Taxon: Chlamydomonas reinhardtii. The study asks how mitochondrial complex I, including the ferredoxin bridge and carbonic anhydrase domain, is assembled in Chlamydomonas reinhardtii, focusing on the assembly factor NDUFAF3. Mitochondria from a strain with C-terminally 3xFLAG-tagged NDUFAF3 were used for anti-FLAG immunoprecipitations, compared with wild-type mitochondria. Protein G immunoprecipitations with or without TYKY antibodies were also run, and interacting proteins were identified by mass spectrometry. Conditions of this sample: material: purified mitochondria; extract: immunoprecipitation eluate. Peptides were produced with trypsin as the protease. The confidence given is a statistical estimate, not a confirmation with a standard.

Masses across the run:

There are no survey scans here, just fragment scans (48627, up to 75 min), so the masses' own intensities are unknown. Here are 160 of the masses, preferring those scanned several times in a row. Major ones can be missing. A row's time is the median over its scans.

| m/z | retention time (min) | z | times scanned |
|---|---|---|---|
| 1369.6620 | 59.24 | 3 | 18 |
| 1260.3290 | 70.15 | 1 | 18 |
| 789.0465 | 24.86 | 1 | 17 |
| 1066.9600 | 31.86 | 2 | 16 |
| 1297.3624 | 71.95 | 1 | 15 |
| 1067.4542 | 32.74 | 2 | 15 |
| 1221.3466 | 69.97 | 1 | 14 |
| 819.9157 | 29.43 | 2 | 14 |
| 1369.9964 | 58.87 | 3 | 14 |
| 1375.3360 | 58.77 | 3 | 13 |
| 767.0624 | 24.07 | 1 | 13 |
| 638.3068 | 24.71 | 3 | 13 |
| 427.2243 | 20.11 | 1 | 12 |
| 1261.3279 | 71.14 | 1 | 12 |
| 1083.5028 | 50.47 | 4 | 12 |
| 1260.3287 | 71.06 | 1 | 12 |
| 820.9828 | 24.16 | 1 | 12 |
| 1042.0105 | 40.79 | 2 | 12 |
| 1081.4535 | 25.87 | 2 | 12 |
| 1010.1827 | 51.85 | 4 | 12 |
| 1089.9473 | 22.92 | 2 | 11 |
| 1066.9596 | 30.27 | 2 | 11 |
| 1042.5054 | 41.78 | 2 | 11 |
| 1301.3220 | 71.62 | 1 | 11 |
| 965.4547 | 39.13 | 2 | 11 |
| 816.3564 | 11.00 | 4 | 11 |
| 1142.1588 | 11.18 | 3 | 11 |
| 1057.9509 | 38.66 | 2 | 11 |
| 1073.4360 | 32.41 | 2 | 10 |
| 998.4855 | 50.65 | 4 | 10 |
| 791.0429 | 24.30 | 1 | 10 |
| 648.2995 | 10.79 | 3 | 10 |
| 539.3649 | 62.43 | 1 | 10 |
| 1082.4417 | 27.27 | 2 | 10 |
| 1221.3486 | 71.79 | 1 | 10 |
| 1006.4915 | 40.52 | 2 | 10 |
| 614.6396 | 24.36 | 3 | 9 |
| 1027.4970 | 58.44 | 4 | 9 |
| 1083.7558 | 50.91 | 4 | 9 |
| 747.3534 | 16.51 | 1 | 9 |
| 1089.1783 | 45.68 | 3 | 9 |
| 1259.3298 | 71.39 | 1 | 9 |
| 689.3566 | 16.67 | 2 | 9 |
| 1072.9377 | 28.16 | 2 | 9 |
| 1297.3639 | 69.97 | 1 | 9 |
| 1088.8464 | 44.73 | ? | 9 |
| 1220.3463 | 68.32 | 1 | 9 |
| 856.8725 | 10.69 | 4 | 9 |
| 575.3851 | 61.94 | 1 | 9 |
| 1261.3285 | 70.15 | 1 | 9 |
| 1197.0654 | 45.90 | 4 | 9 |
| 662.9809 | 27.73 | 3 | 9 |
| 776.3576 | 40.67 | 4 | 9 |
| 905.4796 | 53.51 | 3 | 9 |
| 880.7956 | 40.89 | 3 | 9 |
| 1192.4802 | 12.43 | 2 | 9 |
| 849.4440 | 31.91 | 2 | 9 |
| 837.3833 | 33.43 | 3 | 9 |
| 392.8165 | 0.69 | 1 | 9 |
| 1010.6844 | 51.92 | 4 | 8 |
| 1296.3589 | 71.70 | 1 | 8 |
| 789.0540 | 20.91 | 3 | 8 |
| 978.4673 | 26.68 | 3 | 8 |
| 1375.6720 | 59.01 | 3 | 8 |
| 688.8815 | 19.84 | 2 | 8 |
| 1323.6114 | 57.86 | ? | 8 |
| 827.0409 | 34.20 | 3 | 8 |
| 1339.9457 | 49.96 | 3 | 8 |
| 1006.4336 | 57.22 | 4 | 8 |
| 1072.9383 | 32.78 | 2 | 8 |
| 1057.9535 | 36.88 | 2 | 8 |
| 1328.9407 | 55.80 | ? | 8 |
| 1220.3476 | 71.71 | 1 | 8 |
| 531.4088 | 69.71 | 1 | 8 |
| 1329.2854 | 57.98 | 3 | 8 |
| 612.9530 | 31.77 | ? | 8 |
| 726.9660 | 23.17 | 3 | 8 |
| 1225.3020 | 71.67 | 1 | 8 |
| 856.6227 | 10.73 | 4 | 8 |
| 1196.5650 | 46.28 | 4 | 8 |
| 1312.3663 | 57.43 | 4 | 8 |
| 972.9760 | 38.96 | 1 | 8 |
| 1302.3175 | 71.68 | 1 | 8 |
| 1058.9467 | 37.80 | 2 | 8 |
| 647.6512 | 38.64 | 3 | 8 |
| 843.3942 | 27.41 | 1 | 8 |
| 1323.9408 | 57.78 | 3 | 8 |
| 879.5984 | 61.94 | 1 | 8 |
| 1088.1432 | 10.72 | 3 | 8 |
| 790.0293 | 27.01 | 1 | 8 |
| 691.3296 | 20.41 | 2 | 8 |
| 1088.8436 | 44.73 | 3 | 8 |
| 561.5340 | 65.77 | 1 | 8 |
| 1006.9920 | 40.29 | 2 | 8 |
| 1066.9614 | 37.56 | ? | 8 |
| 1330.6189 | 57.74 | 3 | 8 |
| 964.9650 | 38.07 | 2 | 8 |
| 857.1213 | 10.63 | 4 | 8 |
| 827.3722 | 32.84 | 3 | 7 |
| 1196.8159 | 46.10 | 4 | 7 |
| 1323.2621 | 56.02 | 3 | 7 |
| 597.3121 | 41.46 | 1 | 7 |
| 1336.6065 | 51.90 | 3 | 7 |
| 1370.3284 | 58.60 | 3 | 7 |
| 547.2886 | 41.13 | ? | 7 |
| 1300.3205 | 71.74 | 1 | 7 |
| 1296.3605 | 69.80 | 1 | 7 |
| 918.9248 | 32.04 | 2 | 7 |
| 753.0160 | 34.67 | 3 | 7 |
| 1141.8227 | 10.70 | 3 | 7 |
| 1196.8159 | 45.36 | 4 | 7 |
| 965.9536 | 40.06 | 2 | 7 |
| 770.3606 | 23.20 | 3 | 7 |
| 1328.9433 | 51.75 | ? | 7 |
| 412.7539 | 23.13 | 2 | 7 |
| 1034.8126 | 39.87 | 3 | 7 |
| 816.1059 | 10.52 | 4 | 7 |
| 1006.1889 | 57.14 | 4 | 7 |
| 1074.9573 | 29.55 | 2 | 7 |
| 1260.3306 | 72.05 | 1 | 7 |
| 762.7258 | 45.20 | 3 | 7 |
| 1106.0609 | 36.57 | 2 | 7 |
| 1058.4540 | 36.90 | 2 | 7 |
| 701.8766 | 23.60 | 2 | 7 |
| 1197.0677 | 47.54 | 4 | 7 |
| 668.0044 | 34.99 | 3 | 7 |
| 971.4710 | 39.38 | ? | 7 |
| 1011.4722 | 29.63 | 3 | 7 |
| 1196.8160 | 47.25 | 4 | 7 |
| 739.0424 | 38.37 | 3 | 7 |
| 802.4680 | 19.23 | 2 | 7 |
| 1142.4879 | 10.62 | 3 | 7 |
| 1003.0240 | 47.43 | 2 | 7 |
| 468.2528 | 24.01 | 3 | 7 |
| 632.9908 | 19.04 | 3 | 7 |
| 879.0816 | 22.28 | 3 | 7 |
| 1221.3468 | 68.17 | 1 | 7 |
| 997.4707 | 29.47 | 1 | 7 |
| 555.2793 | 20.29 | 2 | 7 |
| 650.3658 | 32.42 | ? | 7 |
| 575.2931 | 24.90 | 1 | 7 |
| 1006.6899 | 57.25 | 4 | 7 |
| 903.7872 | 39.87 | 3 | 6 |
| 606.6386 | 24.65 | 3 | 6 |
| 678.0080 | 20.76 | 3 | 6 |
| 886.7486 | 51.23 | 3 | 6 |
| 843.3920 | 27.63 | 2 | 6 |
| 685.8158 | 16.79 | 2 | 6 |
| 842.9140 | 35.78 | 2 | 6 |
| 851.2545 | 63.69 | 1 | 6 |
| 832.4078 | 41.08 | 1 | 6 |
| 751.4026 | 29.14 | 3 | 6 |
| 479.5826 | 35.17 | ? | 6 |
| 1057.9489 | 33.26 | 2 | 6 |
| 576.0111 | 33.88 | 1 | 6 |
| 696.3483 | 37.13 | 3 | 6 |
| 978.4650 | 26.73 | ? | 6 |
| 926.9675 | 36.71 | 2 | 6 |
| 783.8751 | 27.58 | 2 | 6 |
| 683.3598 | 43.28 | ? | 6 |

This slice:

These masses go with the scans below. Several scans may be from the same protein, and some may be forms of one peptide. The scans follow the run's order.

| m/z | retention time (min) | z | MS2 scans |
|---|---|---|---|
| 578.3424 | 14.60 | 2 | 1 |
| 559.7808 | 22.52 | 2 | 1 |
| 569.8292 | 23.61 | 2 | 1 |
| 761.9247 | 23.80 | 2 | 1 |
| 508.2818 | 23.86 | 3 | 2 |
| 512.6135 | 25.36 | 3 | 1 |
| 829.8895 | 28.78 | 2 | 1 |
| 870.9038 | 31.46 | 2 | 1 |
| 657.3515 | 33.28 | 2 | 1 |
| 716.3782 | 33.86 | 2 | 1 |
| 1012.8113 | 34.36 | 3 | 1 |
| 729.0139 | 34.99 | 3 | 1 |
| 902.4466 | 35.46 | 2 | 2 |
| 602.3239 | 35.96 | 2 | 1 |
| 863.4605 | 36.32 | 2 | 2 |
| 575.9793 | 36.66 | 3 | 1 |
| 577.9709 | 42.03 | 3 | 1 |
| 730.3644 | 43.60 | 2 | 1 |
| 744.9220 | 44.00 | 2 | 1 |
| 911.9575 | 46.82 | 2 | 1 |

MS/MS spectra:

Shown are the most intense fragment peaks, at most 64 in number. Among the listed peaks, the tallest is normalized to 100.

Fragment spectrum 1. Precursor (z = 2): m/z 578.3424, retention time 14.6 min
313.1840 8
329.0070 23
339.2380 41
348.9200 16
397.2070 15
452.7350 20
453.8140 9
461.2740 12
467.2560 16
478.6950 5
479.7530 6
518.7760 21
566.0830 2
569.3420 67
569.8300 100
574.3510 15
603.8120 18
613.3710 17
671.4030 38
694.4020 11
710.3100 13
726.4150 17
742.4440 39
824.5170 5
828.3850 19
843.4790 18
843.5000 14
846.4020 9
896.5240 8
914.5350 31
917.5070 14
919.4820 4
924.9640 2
Candidates, best first:
1. QLATAPLKEGK - 99%
Annotated peaks: y4+ (461.27); y5+ (574.35); y6+ (671.40); y7+ (742.44); y8+ (843.50); y9+ (914.54); b3+ (313.18); y9-H2O+ (896.52); b4-NH3+ (397.21); b5-H2O+ (467.26); precursor-H2O++ (569.34); precursor-NH3++ (569.83); internal-PLK (339.24)

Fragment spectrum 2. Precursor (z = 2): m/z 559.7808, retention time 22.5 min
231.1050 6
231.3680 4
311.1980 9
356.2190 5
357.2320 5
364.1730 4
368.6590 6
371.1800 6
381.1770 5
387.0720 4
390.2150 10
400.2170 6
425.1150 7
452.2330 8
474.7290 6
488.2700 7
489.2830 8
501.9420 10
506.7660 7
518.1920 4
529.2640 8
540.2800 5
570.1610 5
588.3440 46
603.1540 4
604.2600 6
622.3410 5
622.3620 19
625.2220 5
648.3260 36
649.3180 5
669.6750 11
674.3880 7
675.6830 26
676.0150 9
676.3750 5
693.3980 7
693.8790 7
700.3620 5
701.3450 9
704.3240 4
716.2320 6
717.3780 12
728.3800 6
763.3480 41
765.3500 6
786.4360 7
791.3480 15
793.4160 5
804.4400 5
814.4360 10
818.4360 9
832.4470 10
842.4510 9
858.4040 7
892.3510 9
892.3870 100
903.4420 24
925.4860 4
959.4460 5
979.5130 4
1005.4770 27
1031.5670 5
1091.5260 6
Candidates, best first:
1. LIEDC[Carbamidomethyl]LAER - 70%
2. something unlisted - 30%
Annotated peaks: y5+ (648.33); y6+ (763.35); y7+ (892.39); y8+ (1005.48); b3+ (356.22)

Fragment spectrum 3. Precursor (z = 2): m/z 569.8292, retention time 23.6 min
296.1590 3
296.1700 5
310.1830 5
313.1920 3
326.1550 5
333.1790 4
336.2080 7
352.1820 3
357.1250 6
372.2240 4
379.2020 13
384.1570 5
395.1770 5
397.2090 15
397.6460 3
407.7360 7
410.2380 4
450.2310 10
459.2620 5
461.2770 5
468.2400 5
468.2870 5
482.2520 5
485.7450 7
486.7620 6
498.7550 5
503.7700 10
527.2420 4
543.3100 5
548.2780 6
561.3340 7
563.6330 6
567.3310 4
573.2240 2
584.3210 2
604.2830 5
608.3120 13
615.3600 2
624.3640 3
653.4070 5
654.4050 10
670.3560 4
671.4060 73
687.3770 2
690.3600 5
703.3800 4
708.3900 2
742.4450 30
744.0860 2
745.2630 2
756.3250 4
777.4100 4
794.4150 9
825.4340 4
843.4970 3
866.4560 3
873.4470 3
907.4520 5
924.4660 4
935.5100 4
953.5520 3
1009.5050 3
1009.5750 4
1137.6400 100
Against scan 1, the neutral mass is about 17.03 Da lighter. Shared peaks include scan 1's y4+, y6+, y7+ and y8+. Shifted by that mass: scan 1's b3+ to 296.16.
Candidates, best first:
1. [Gln->pyro-Glu]-QLATAPLKEGK - 99%
Annotated peaks: y3+ (333.18); y4+ (461.28); y6+ (671.41); y6++ (336.21); y7+ (742.45); y8+ (843.50); b3+ (296.16); b4+ (397.21); b5+ (468.24); b9+ (935.51); y6-H2O+ (653.41); b4-H2O+ (379.20); b5-H2O+ (450.23); b6-NH3+ (548.28); b9-H2O++ (459.26)

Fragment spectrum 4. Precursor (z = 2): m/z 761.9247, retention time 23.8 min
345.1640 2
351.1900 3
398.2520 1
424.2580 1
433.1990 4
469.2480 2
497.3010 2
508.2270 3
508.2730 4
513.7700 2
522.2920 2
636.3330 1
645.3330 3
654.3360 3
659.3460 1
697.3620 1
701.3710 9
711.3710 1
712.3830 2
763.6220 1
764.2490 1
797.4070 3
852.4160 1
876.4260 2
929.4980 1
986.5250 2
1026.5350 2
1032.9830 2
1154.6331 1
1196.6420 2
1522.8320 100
Candidates, best first:
1. VVQGLPIDGPSRER - 90%
Annotated peaks: y6+ (701.37); y9+ (1026.54); y9++ (513.77); y11+ (1196.64); y13++ (712.38); y12-NH3++ (654.34); precursor+ (1522.83)

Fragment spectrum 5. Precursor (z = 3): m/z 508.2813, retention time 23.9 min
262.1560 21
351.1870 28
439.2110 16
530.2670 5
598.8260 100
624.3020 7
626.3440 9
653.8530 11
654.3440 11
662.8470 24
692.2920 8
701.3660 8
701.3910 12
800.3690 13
Candidates, best first:
1. VVQGLPIDGPSRER - 60%
2. something unlisted - 40%
Annotated peaks: y6+ (701.37); y6++ (351.19); y11++ (598.83); y12++ (662.85); y4-NH3+ (530.27); y5-H2O+ (626.34); y12-H2O++ (653.85); y12-NH3++ (654.34)

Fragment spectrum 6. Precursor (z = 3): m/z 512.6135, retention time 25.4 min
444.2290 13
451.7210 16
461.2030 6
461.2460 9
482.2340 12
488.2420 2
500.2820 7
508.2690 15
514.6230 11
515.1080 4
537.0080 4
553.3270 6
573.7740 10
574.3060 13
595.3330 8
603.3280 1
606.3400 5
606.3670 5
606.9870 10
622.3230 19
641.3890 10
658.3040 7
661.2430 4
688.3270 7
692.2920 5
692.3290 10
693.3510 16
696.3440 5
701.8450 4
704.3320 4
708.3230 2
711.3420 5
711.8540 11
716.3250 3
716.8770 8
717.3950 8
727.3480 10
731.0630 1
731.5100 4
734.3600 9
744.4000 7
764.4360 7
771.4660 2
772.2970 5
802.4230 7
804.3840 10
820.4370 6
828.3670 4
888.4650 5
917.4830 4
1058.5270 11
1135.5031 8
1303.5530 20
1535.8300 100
Candidates, best first: unknown

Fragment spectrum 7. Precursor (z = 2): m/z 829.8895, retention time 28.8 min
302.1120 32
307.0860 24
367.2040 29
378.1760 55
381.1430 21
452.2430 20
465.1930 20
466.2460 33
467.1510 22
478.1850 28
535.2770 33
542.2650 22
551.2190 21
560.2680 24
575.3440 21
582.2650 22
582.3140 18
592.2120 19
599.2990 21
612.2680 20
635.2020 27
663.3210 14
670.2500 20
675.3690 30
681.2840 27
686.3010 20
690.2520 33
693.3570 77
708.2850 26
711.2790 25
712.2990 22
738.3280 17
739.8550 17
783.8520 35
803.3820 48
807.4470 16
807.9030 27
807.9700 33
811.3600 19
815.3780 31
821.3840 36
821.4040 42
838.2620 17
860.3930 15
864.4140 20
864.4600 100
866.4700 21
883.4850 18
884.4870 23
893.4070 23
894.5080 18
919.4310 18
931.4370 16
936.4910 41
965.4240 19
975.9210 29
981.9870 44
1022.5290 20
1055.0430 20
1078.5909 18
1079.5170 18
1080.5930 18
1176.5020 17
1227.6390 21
Candidates, best first: unidentified

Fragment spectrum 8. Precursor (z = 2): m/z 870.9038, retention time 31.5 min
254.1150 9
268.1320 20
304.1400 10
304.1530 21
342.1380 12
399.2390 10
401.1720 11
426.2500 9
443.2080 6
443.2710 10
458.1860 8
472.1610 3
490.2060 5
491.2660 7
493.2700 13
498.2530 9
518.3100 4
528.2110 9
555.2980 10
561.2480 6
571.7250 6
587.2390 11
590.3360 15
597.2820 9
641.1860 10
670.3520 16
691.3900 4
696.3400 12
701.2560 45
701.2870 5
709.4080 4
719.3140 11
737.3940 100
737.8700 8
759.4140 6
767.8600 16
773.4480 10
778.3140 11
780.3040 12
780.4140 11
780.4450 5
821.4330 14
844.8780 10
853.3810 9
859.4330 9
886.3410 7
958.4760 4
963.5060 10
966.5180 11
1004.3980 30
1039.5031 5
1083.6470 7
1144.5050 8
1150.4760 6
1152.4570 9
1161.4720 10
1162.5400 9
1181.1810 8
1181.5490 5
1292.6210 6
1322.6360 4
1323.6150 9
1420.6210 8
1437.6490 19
Candidates, best first:
1. KTNVFFPEGC[Carbamidomethyl]AADPST - 99%
Annotated peaks: y3+ (304.15); y5+ (490.21); y6+ (561.25); y8+ (778.31); y10+ (1004.40); b4+ (443.27); b5+ (590.34); b6+ (737.39); b8+ (963.51); b12+ (1322.64); b13+ (1437.65); b13++ (719.31); b14++ (767.86); y4-H2O+ (401.17); b10-H2O+ (1162.54); b13-NH3+ (1420.62); a6+ (709.41); internal-VFFP (491.27)

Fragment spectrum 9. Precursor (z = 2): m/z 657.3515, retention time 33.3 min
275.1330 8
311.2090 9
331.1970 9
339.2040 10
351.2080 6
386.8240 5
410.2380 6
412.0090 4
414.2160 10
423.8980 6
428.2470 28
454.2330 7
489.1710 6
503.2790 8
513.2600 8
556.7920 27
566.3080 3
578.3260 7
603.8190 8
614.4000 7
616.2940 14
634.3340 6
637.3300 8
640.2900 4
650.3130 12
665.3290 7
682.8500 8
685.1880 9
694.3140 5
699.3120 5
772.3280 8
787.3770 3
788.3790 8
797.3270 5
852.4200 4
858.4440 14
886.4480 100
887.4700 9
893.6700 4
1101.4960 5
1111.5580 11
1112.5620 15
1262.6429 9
Candidates, best first:
1. MRAEIDAVPAGIA - 90%
Annotated peaks: y4+ (331.20); y5+ (428.25); b7+ (787.38); b8+ (886.45); b11+ (1111.56); b6-NH3+ (699.31); b12-H2O++ (603.82); internal-AVPA (339.20); b11+ iso1 (1112.56)

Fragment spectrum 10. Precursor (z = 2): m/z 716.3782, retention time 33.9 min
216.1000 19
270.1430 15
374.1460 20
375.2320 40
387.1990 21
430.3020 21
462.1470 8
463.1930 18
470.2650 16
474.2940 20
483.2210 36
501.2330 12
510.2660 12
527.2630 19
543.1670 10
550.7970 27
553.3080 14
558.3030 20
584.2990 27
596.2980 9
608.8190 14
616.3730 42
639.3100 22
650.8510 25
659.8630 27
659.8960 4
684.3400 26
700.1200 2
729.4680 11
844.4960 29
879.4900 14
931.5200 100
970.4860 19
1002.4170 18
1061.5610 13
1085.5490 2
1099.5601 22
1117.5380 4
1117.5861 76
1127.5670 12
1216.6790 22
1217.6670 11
Candidates, best first:
1. NTVGESDIAAVISR - 99%
Annotated peaks: y3+ (375.23); y4+ (474.29); y6+ (616.37); y7+ (729.47); y8+ (844.50); y9+ (931.52); y11+ (1117.59); y12++ (608.82); b2+ (216.10); b5+ (501.23); y11-H2O+ (1099.56); y13-NH3++ (650.85); b5-H2O+ (483.22)

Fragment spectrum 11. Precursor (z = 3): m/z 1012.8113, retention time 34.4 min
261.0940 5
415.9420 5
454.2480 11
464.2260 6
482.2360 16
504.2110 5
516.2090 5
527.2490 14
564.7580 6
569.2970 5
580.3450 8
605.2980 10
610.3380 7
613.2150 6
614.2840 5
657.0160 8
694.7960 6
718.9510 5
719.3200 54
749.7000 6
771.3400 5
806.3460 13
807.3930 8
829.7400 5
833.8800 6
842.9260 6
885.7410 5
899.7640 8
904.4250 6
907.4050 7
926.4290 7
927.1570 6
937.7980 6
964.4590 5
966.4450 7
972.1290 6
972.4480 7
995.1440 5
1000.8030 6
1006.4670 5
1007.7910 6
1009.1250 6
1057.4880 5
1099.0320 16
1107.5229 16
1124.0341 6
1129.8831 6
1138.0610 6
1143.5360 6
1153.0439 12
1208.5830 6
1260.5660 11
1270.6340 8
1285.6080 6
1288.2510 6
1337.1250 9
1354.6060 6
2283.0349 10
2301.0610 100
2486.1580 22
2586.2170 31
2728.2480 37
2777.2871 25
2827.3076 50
Candidates, best first: unidentified

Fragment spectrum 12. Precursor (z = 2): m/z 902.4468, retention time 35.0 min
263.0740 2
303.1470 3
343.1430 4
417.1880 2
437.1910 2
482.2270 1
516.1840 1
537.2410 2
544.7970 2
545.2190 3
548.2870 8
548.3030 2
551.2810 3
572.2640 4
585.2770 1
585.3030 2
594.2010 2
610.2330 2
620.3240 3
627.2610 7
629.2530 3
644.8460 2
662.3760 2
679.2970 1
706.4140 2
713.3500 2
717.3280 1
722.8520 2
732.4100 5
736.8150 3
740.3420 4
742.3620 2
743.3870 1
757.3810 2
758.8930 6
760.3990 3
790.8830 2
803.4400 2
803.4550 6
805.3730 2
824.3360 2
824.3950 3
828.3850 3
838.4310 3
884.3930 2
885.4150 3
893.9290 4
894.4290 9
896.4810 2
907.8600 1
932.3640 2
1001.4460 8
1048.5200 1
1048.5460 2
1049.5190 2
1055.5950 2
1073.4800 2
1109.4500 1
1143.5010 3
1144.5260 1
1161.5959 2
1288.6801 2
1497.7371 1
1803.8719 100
Candidates, best first:
1. [Acetyl]-MNNNKLDEAAILAGC[Carbamidomethyl]K - 99%
Annotated peaks: y5+ (548.29); y7+ (732.41); y8+ (803.44); y12+ (1288.68); y12++ (644.85); y14++ (758.89); b4+ (516.18); b6+ (757.38); b8+ (1001.45); b10+ (1143.50); b10++ (572.26); b14+ (1497.74); b5-NH3+ (627.26); b6-NH3+ (740.34); precursor-NH3++ (893.93); precursor+ (1803.87); precursor-NH3++ iso1 (894.43)

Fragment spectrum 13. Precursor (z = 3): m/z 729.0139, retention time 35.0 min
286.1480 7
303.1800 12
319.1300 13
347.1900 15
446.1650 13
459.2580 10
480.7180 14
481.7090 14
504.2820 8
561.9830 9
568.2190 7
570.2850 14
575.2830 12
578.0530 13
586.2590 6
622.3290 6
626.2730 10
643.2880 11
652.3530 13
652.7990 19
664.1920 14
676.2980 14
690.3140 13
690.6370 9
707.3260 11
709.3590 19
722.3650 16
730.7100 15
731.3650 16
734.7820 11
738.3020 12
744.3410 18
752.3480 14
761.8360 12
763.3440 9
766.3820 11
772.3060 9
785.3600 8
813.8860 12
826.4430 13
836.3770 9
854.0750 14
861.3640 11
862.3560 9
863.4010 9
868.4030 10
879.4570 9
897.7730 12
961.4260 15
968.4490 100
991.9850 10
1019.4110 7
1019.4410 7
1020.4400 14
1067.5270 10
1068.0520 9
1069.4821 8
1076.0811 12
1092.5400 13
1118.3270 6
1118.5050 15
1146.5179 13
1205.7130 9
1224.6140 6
Candidates, best first:
1. GTPGGSWTSMGVVSDGSYGVQR - 90%
Annotated peaks: y2+ (303.18); y5+ (622.33); y6+ (709.36); y7+ (766.38); y9+ (968.45); y10+ (1067.53); b7+ (643.29); b8+ (744.34); b11+ (1019.41); b12+ (1118.51); y2-NH3+ (286.15); y8-H2O+ (863.40); y11-NH3++ (575.28); y15-NH3++ (763.34)

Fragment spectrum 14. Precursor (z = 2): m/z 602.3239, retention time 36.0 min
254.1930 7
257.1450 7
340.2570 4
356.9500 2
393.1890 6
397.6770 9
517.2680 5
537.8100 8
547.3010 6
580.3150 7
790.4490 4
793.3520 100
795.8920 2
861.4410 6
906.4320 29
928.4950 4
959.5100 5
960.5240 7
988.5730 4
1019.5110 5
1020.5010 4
Candidates, best first:
1. LALLPTSDMSR - 90%
Annotated peaks: y3+ (393.19); y7+ (793.35); y8+ (906.43); y9+ (1019.51)

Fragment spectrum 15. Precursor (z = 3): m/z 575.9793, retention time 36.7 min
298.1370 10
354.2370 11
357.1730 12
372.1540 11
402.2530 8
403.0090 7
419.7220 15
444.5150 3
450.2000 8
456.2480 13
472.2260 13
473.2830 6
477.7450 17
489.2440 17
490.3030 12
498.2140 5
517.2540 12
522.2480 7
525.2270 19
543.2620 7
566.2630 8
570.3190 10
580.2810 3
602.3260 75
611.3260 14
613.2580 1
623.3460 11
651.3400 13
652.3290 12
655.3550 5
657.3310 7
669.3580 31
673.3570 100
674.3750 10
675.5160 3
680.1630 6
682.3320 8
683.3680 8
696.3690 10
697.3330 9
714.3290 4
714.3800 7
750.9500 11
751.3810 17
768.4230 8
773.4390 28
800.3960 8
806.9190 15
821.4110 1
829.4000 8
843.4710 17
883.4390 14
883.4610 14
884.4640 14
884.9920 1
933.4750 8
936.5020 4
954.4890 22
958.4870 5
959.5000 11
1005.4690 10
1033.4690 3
Candidates, best first:
1. IIGQGEAVDAVAEAVQR - 99%
Annotated peaks: y3+ (402.25); y4+ (473.28); y5+ (602.33); y6+ (673.36); y8+ (843.47); y9+ (958.49); y16++ (806.92); b7+ (669.36); b8+ (768.42); b9+ (883.46); b10+ (954.49); y6-H2O+ (655.36); b7-H2O+ (651.34); b7-NH3+ (652.33); internal-GQGE (372.15); b9+ iso1 (884.46)

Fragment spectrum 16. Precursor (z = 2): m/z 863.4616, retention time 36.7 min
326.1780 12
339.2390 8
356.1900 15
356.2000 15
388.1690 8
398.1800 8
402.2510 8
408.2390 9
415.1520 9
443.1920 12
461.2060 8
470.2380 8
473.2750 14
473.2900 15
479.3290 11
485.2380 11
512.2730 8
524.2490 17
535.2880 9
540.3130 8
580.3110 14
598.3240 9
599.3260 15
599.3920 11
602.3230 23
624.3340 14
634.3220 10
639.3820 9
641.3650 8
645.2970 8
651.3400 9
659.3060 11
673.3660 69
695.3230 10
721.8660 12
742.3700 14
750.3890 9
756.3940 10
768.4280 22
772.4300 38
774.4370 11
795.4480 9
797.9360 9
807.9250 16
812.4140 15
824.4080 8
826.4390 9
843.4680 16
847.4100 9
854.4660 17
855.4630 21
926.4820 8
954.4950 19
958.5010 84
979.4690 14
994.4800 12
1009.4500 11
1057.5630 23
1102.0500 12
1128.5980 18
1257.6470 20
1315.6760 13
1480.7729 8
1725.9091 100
The same neutral mass as scan 15, in a different charge state and at about the same time. Recurring here: scan 15's b8+, b10+, y3+, y4+, y5+, y6+, y8+ and y9+.
Candidates, best first:
1. IIGQGEAVDAVAEAVQR - 99%
Annotated peaks: y3+ (402.25); y4+ (473.29); y5+ (602.32); y6+ (673.37); y7+ (772.43); y8+ (843.47); y9+ (958.50); y10+ (1057.56); y11+ (1128.60); y12+ (1257.65); y14++ (721.87); y15++ (750.39); b6+ (598.32); b8+ (768.43); b10+ (954.50); y8-NH3+ (826.44); b6-H2O+ (580.31); b7-H2O+ (651.34); precursor-H2O++ (854.47); precursor+ (1725.91)

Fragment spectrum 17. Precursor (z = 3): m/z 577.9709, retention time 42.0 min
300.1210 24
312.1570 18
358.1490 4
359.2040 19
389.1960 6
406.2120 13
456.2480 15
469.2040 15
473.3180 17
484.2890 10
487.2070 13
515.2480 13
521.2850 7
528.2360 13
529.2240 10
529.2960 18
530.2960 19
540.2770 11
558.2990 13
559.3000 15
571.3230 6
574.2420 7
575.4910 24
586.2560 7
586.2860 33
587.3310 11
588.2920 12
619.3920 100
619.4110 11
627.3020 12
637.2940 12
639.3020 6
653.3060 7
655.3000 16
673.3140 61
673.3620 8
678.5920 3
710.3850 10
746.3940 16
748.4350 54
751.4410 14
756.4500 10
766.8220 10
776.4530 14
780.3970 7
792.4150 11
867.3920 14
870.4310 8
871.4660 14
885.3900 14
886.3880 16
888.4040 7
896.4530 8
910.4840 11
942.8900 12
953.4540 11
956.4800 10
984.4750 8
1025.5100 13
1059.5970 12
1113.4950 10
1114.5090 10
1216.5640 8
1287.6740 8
Candidates, best first:
1. DGKADVSPDVEFLLAR - 90%
Annotated peaks: y5+ (619.39); y6+ (748.44); y9+ (1059.60); y9++ (530.30); b5+ (487.21); b6+ (586.29); b7+ (673.31); b9+ (885.39); b10+ (984.48); b11+ (1113.50); y9-H2O++ (521.29); b5-H2O+ (469.20); b7-H2O+ (655.30); b9-H2O+ (867.39); internal-SPD (300.12); internal-PDV (312.16)

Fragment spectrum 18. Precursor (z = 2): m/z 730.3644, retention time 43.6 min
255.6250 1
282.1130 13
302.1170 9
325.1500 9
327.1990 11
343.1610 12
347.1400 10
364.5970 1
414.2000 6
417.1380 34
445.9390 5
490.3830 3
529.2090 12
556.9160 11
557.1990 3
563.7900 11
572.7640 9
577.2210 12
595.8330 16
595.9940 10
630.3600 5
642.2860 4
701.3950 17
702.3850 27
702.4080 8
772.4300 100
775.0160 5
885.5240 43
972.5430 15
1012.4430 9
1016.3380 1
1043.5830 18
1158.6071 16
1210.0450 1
Candidates, best first:
1. [Acetyl]-AMGDASIAAEAAALR - 99%
Annotated peaks: y6+ (630.36); y7+ (701.40); y8+ (772.43); y9+ (885.52); y10+ (972.54); y11+ (1043.58); y12+ (1158.61); b3+ (302.12); b4+ (417.14); b6-H2O+ (557.20); b11-H2O+ (1012.44); internal-AAEA (343.16)

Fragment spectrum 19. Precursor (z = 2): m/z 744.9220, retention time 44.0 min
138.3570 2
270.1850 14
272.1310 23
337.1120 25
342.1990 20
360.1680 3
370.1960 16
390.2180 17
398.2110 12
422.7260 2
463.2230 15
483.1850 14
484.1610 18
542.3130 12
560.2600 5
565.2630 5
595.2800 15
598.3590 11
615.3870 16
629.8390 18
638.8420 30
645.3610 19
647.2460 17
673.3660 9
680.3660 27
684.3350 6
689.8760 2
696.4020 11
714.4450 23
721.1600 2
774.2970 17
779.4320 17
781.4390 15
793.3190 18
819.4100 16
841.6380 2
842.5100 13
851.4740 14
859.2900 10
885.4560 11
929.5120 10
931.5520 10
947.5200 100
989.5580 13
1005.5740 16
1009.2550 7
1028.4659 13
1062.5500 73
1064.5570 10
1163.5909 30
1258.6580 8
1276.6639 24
Candidates, best first:
1. LVLTDPAVEYLAGK - 90%
Annotated peaks: y6+ (680.37); y7+ (779.43); y7++ (390.22); y9+ (947.52); y10+ (1062.55); y11+ (1163.59); y12+ (1276.66); y12++ (638.84); b5+ (542.31); y9-H2O+ (929.51); y12-H2O+ (1258.66); y12-H2O++ (629.84)

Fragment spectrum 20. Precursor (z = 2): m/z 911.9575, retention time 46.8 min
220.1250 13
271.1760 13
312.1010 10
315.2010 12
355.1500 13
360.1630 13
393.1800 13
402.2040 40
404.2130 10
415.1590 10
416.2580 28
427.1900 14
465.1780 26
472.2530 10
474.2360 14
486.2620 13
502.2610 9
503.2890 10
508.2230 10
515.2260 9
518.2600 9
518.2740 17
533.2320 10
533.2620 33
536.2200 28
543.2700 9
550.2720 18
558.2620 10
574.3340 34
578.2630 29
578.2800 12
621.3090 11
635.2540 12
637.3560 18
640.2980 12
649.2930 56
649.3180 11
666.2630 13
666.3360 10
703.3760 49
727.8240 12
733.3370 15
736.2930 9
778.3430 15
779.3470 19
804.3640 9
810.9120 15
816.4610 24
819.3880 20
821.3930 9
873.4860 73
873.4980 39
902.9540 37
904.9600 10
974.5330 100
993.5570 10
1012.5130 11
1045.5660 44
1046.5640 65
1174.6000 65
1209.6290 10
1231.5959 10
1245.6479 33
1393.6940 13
Candidates, best first:
1. ALDMFAEATGLEASQLR - 99%
Annotated peaks: y3+ (416.26); y4+ (503.29); y5+ (574.33); y6+ (703.38); y7+ (816.46); y8+ (873.49); y9+ (974.53); y10+ (1045.57); y11+ (1174.60); y12+ (1245.65); b5+ (578.26); b6+ (649.29); b7+ (778.34); y2-NH3+ (271.18); y4-NH3+ (486.26); a5+ (550.27); a6+ (621.31); precursor-H2O++ (902.95); internal-DMFA (465.18)

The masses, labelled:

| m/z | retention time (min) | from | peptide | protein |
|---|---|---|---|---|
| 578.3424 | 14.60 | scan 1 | QLATAPLKEGK | Uncharacterized protein (A8ICC1) |
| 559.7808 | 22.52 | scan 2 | LIEDC[Carbamidomethyl]LAER (uncertain) | Clp ATPase C-terminal domain-containing protein (A0A2K3E4J3), if the peptide is right |
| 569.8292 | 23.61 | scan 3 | [Gln->pyro-Glu]-QLATAPLKEGK | Uncharacterized protein (A8ICC1) |
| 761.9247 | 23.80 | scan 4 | VVQGLPIDGPSRER | Malate dehydrogenase (A0A2K3E3Q0) |
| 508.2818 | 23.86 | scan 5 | VVQGLPIDGPSRER (uncertain) | Malate dehydrogenase (A0A2K3E3Q0), if the peptide is right |
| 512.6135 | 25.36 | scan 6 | no label | - |
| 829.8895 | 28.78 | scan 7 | no label | - |
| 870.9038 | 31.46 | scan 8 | KTNVFFPEGC[Carbamidomethyl]AADPST | Uncharacterized protein (A8ICC1) |
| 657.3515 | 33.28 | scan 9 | MRAEIDAVPAGIA | Clp ATPase C-terminal domain-containing protein (A0A2K3E4J3) |
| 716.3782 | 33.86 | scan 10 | NTVGESDIAAVISR | Uncharacterized protein (A0A2K3D4Y8) |
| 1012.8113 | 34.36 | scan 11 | no label | - |
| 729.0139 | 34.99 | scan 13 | GTPGGSWTSMGVVSDGSYGVQR | Malate dehydrogenase (A0A2K3E3Q0) |
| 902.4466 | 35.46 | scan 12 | [Acetyl]-MNNNKLDEAAILAGC[Carbamidomethyl]K | Uncharacterized protein (A8ICC1) |
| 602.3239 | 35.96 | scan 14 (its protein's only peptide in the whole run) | LALLPTSDMSR | Protein kinase domain-containing protein (A0A2K3CTS3) (rests on one peptide) |
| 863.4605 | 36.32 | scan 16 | IIGQGEAVDAVAEAVQR | Uncharacterized protein (A0A2K3D4Y8) |
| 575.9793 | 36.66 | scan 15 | IIGQGEAVDAVAEAVQR | Uncharacterized protein (A0A2K3D4Y8) |
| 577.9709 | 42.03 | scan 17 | DGKADVSPDVEFLLAR | Uncharacterized protein (A0A2K3D4Y8) |
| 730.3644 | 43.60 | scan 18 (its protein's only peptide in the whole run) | [Acetyl]-AMGDASIAAEAAALR | MOCS3 (rests on one peptide) |
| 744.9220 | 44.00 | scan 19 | LVLTDPAVEYLAGK | Uncharacterized protein (A0A2K3D4Y8) |
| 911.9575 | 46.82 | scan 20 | ALDMFAEATGLEASQLR | Uncharacterized protein (A8ICC1) |

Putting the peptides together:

- Scans 1, 3, 8, 12 and 20: 4 peptides of Uncharacterized protein (CHLRE_10g424250v5, A8ICC1). These scans cover residues 1-16, 51-61, 131-147 and 227-242 of its 242 residues.
- Scans 4 and 13: 2 peptides of Malate dehydrogenase (CHLRE_02g145800v5, A0A2K3E3Q0). These scans cover residues 286-307 and 324-337 of its 360 residues. Scan 5 may belong here too.
- Scans 10, 15, 16, 17 and 19: 4 peptides of Uncharacterized protein (CHLRE_12g533351v5, A0A2K3D4Y8). These scans cover residues 31-46, 594-607, 635-651 and 944-957 of its 1053 residues.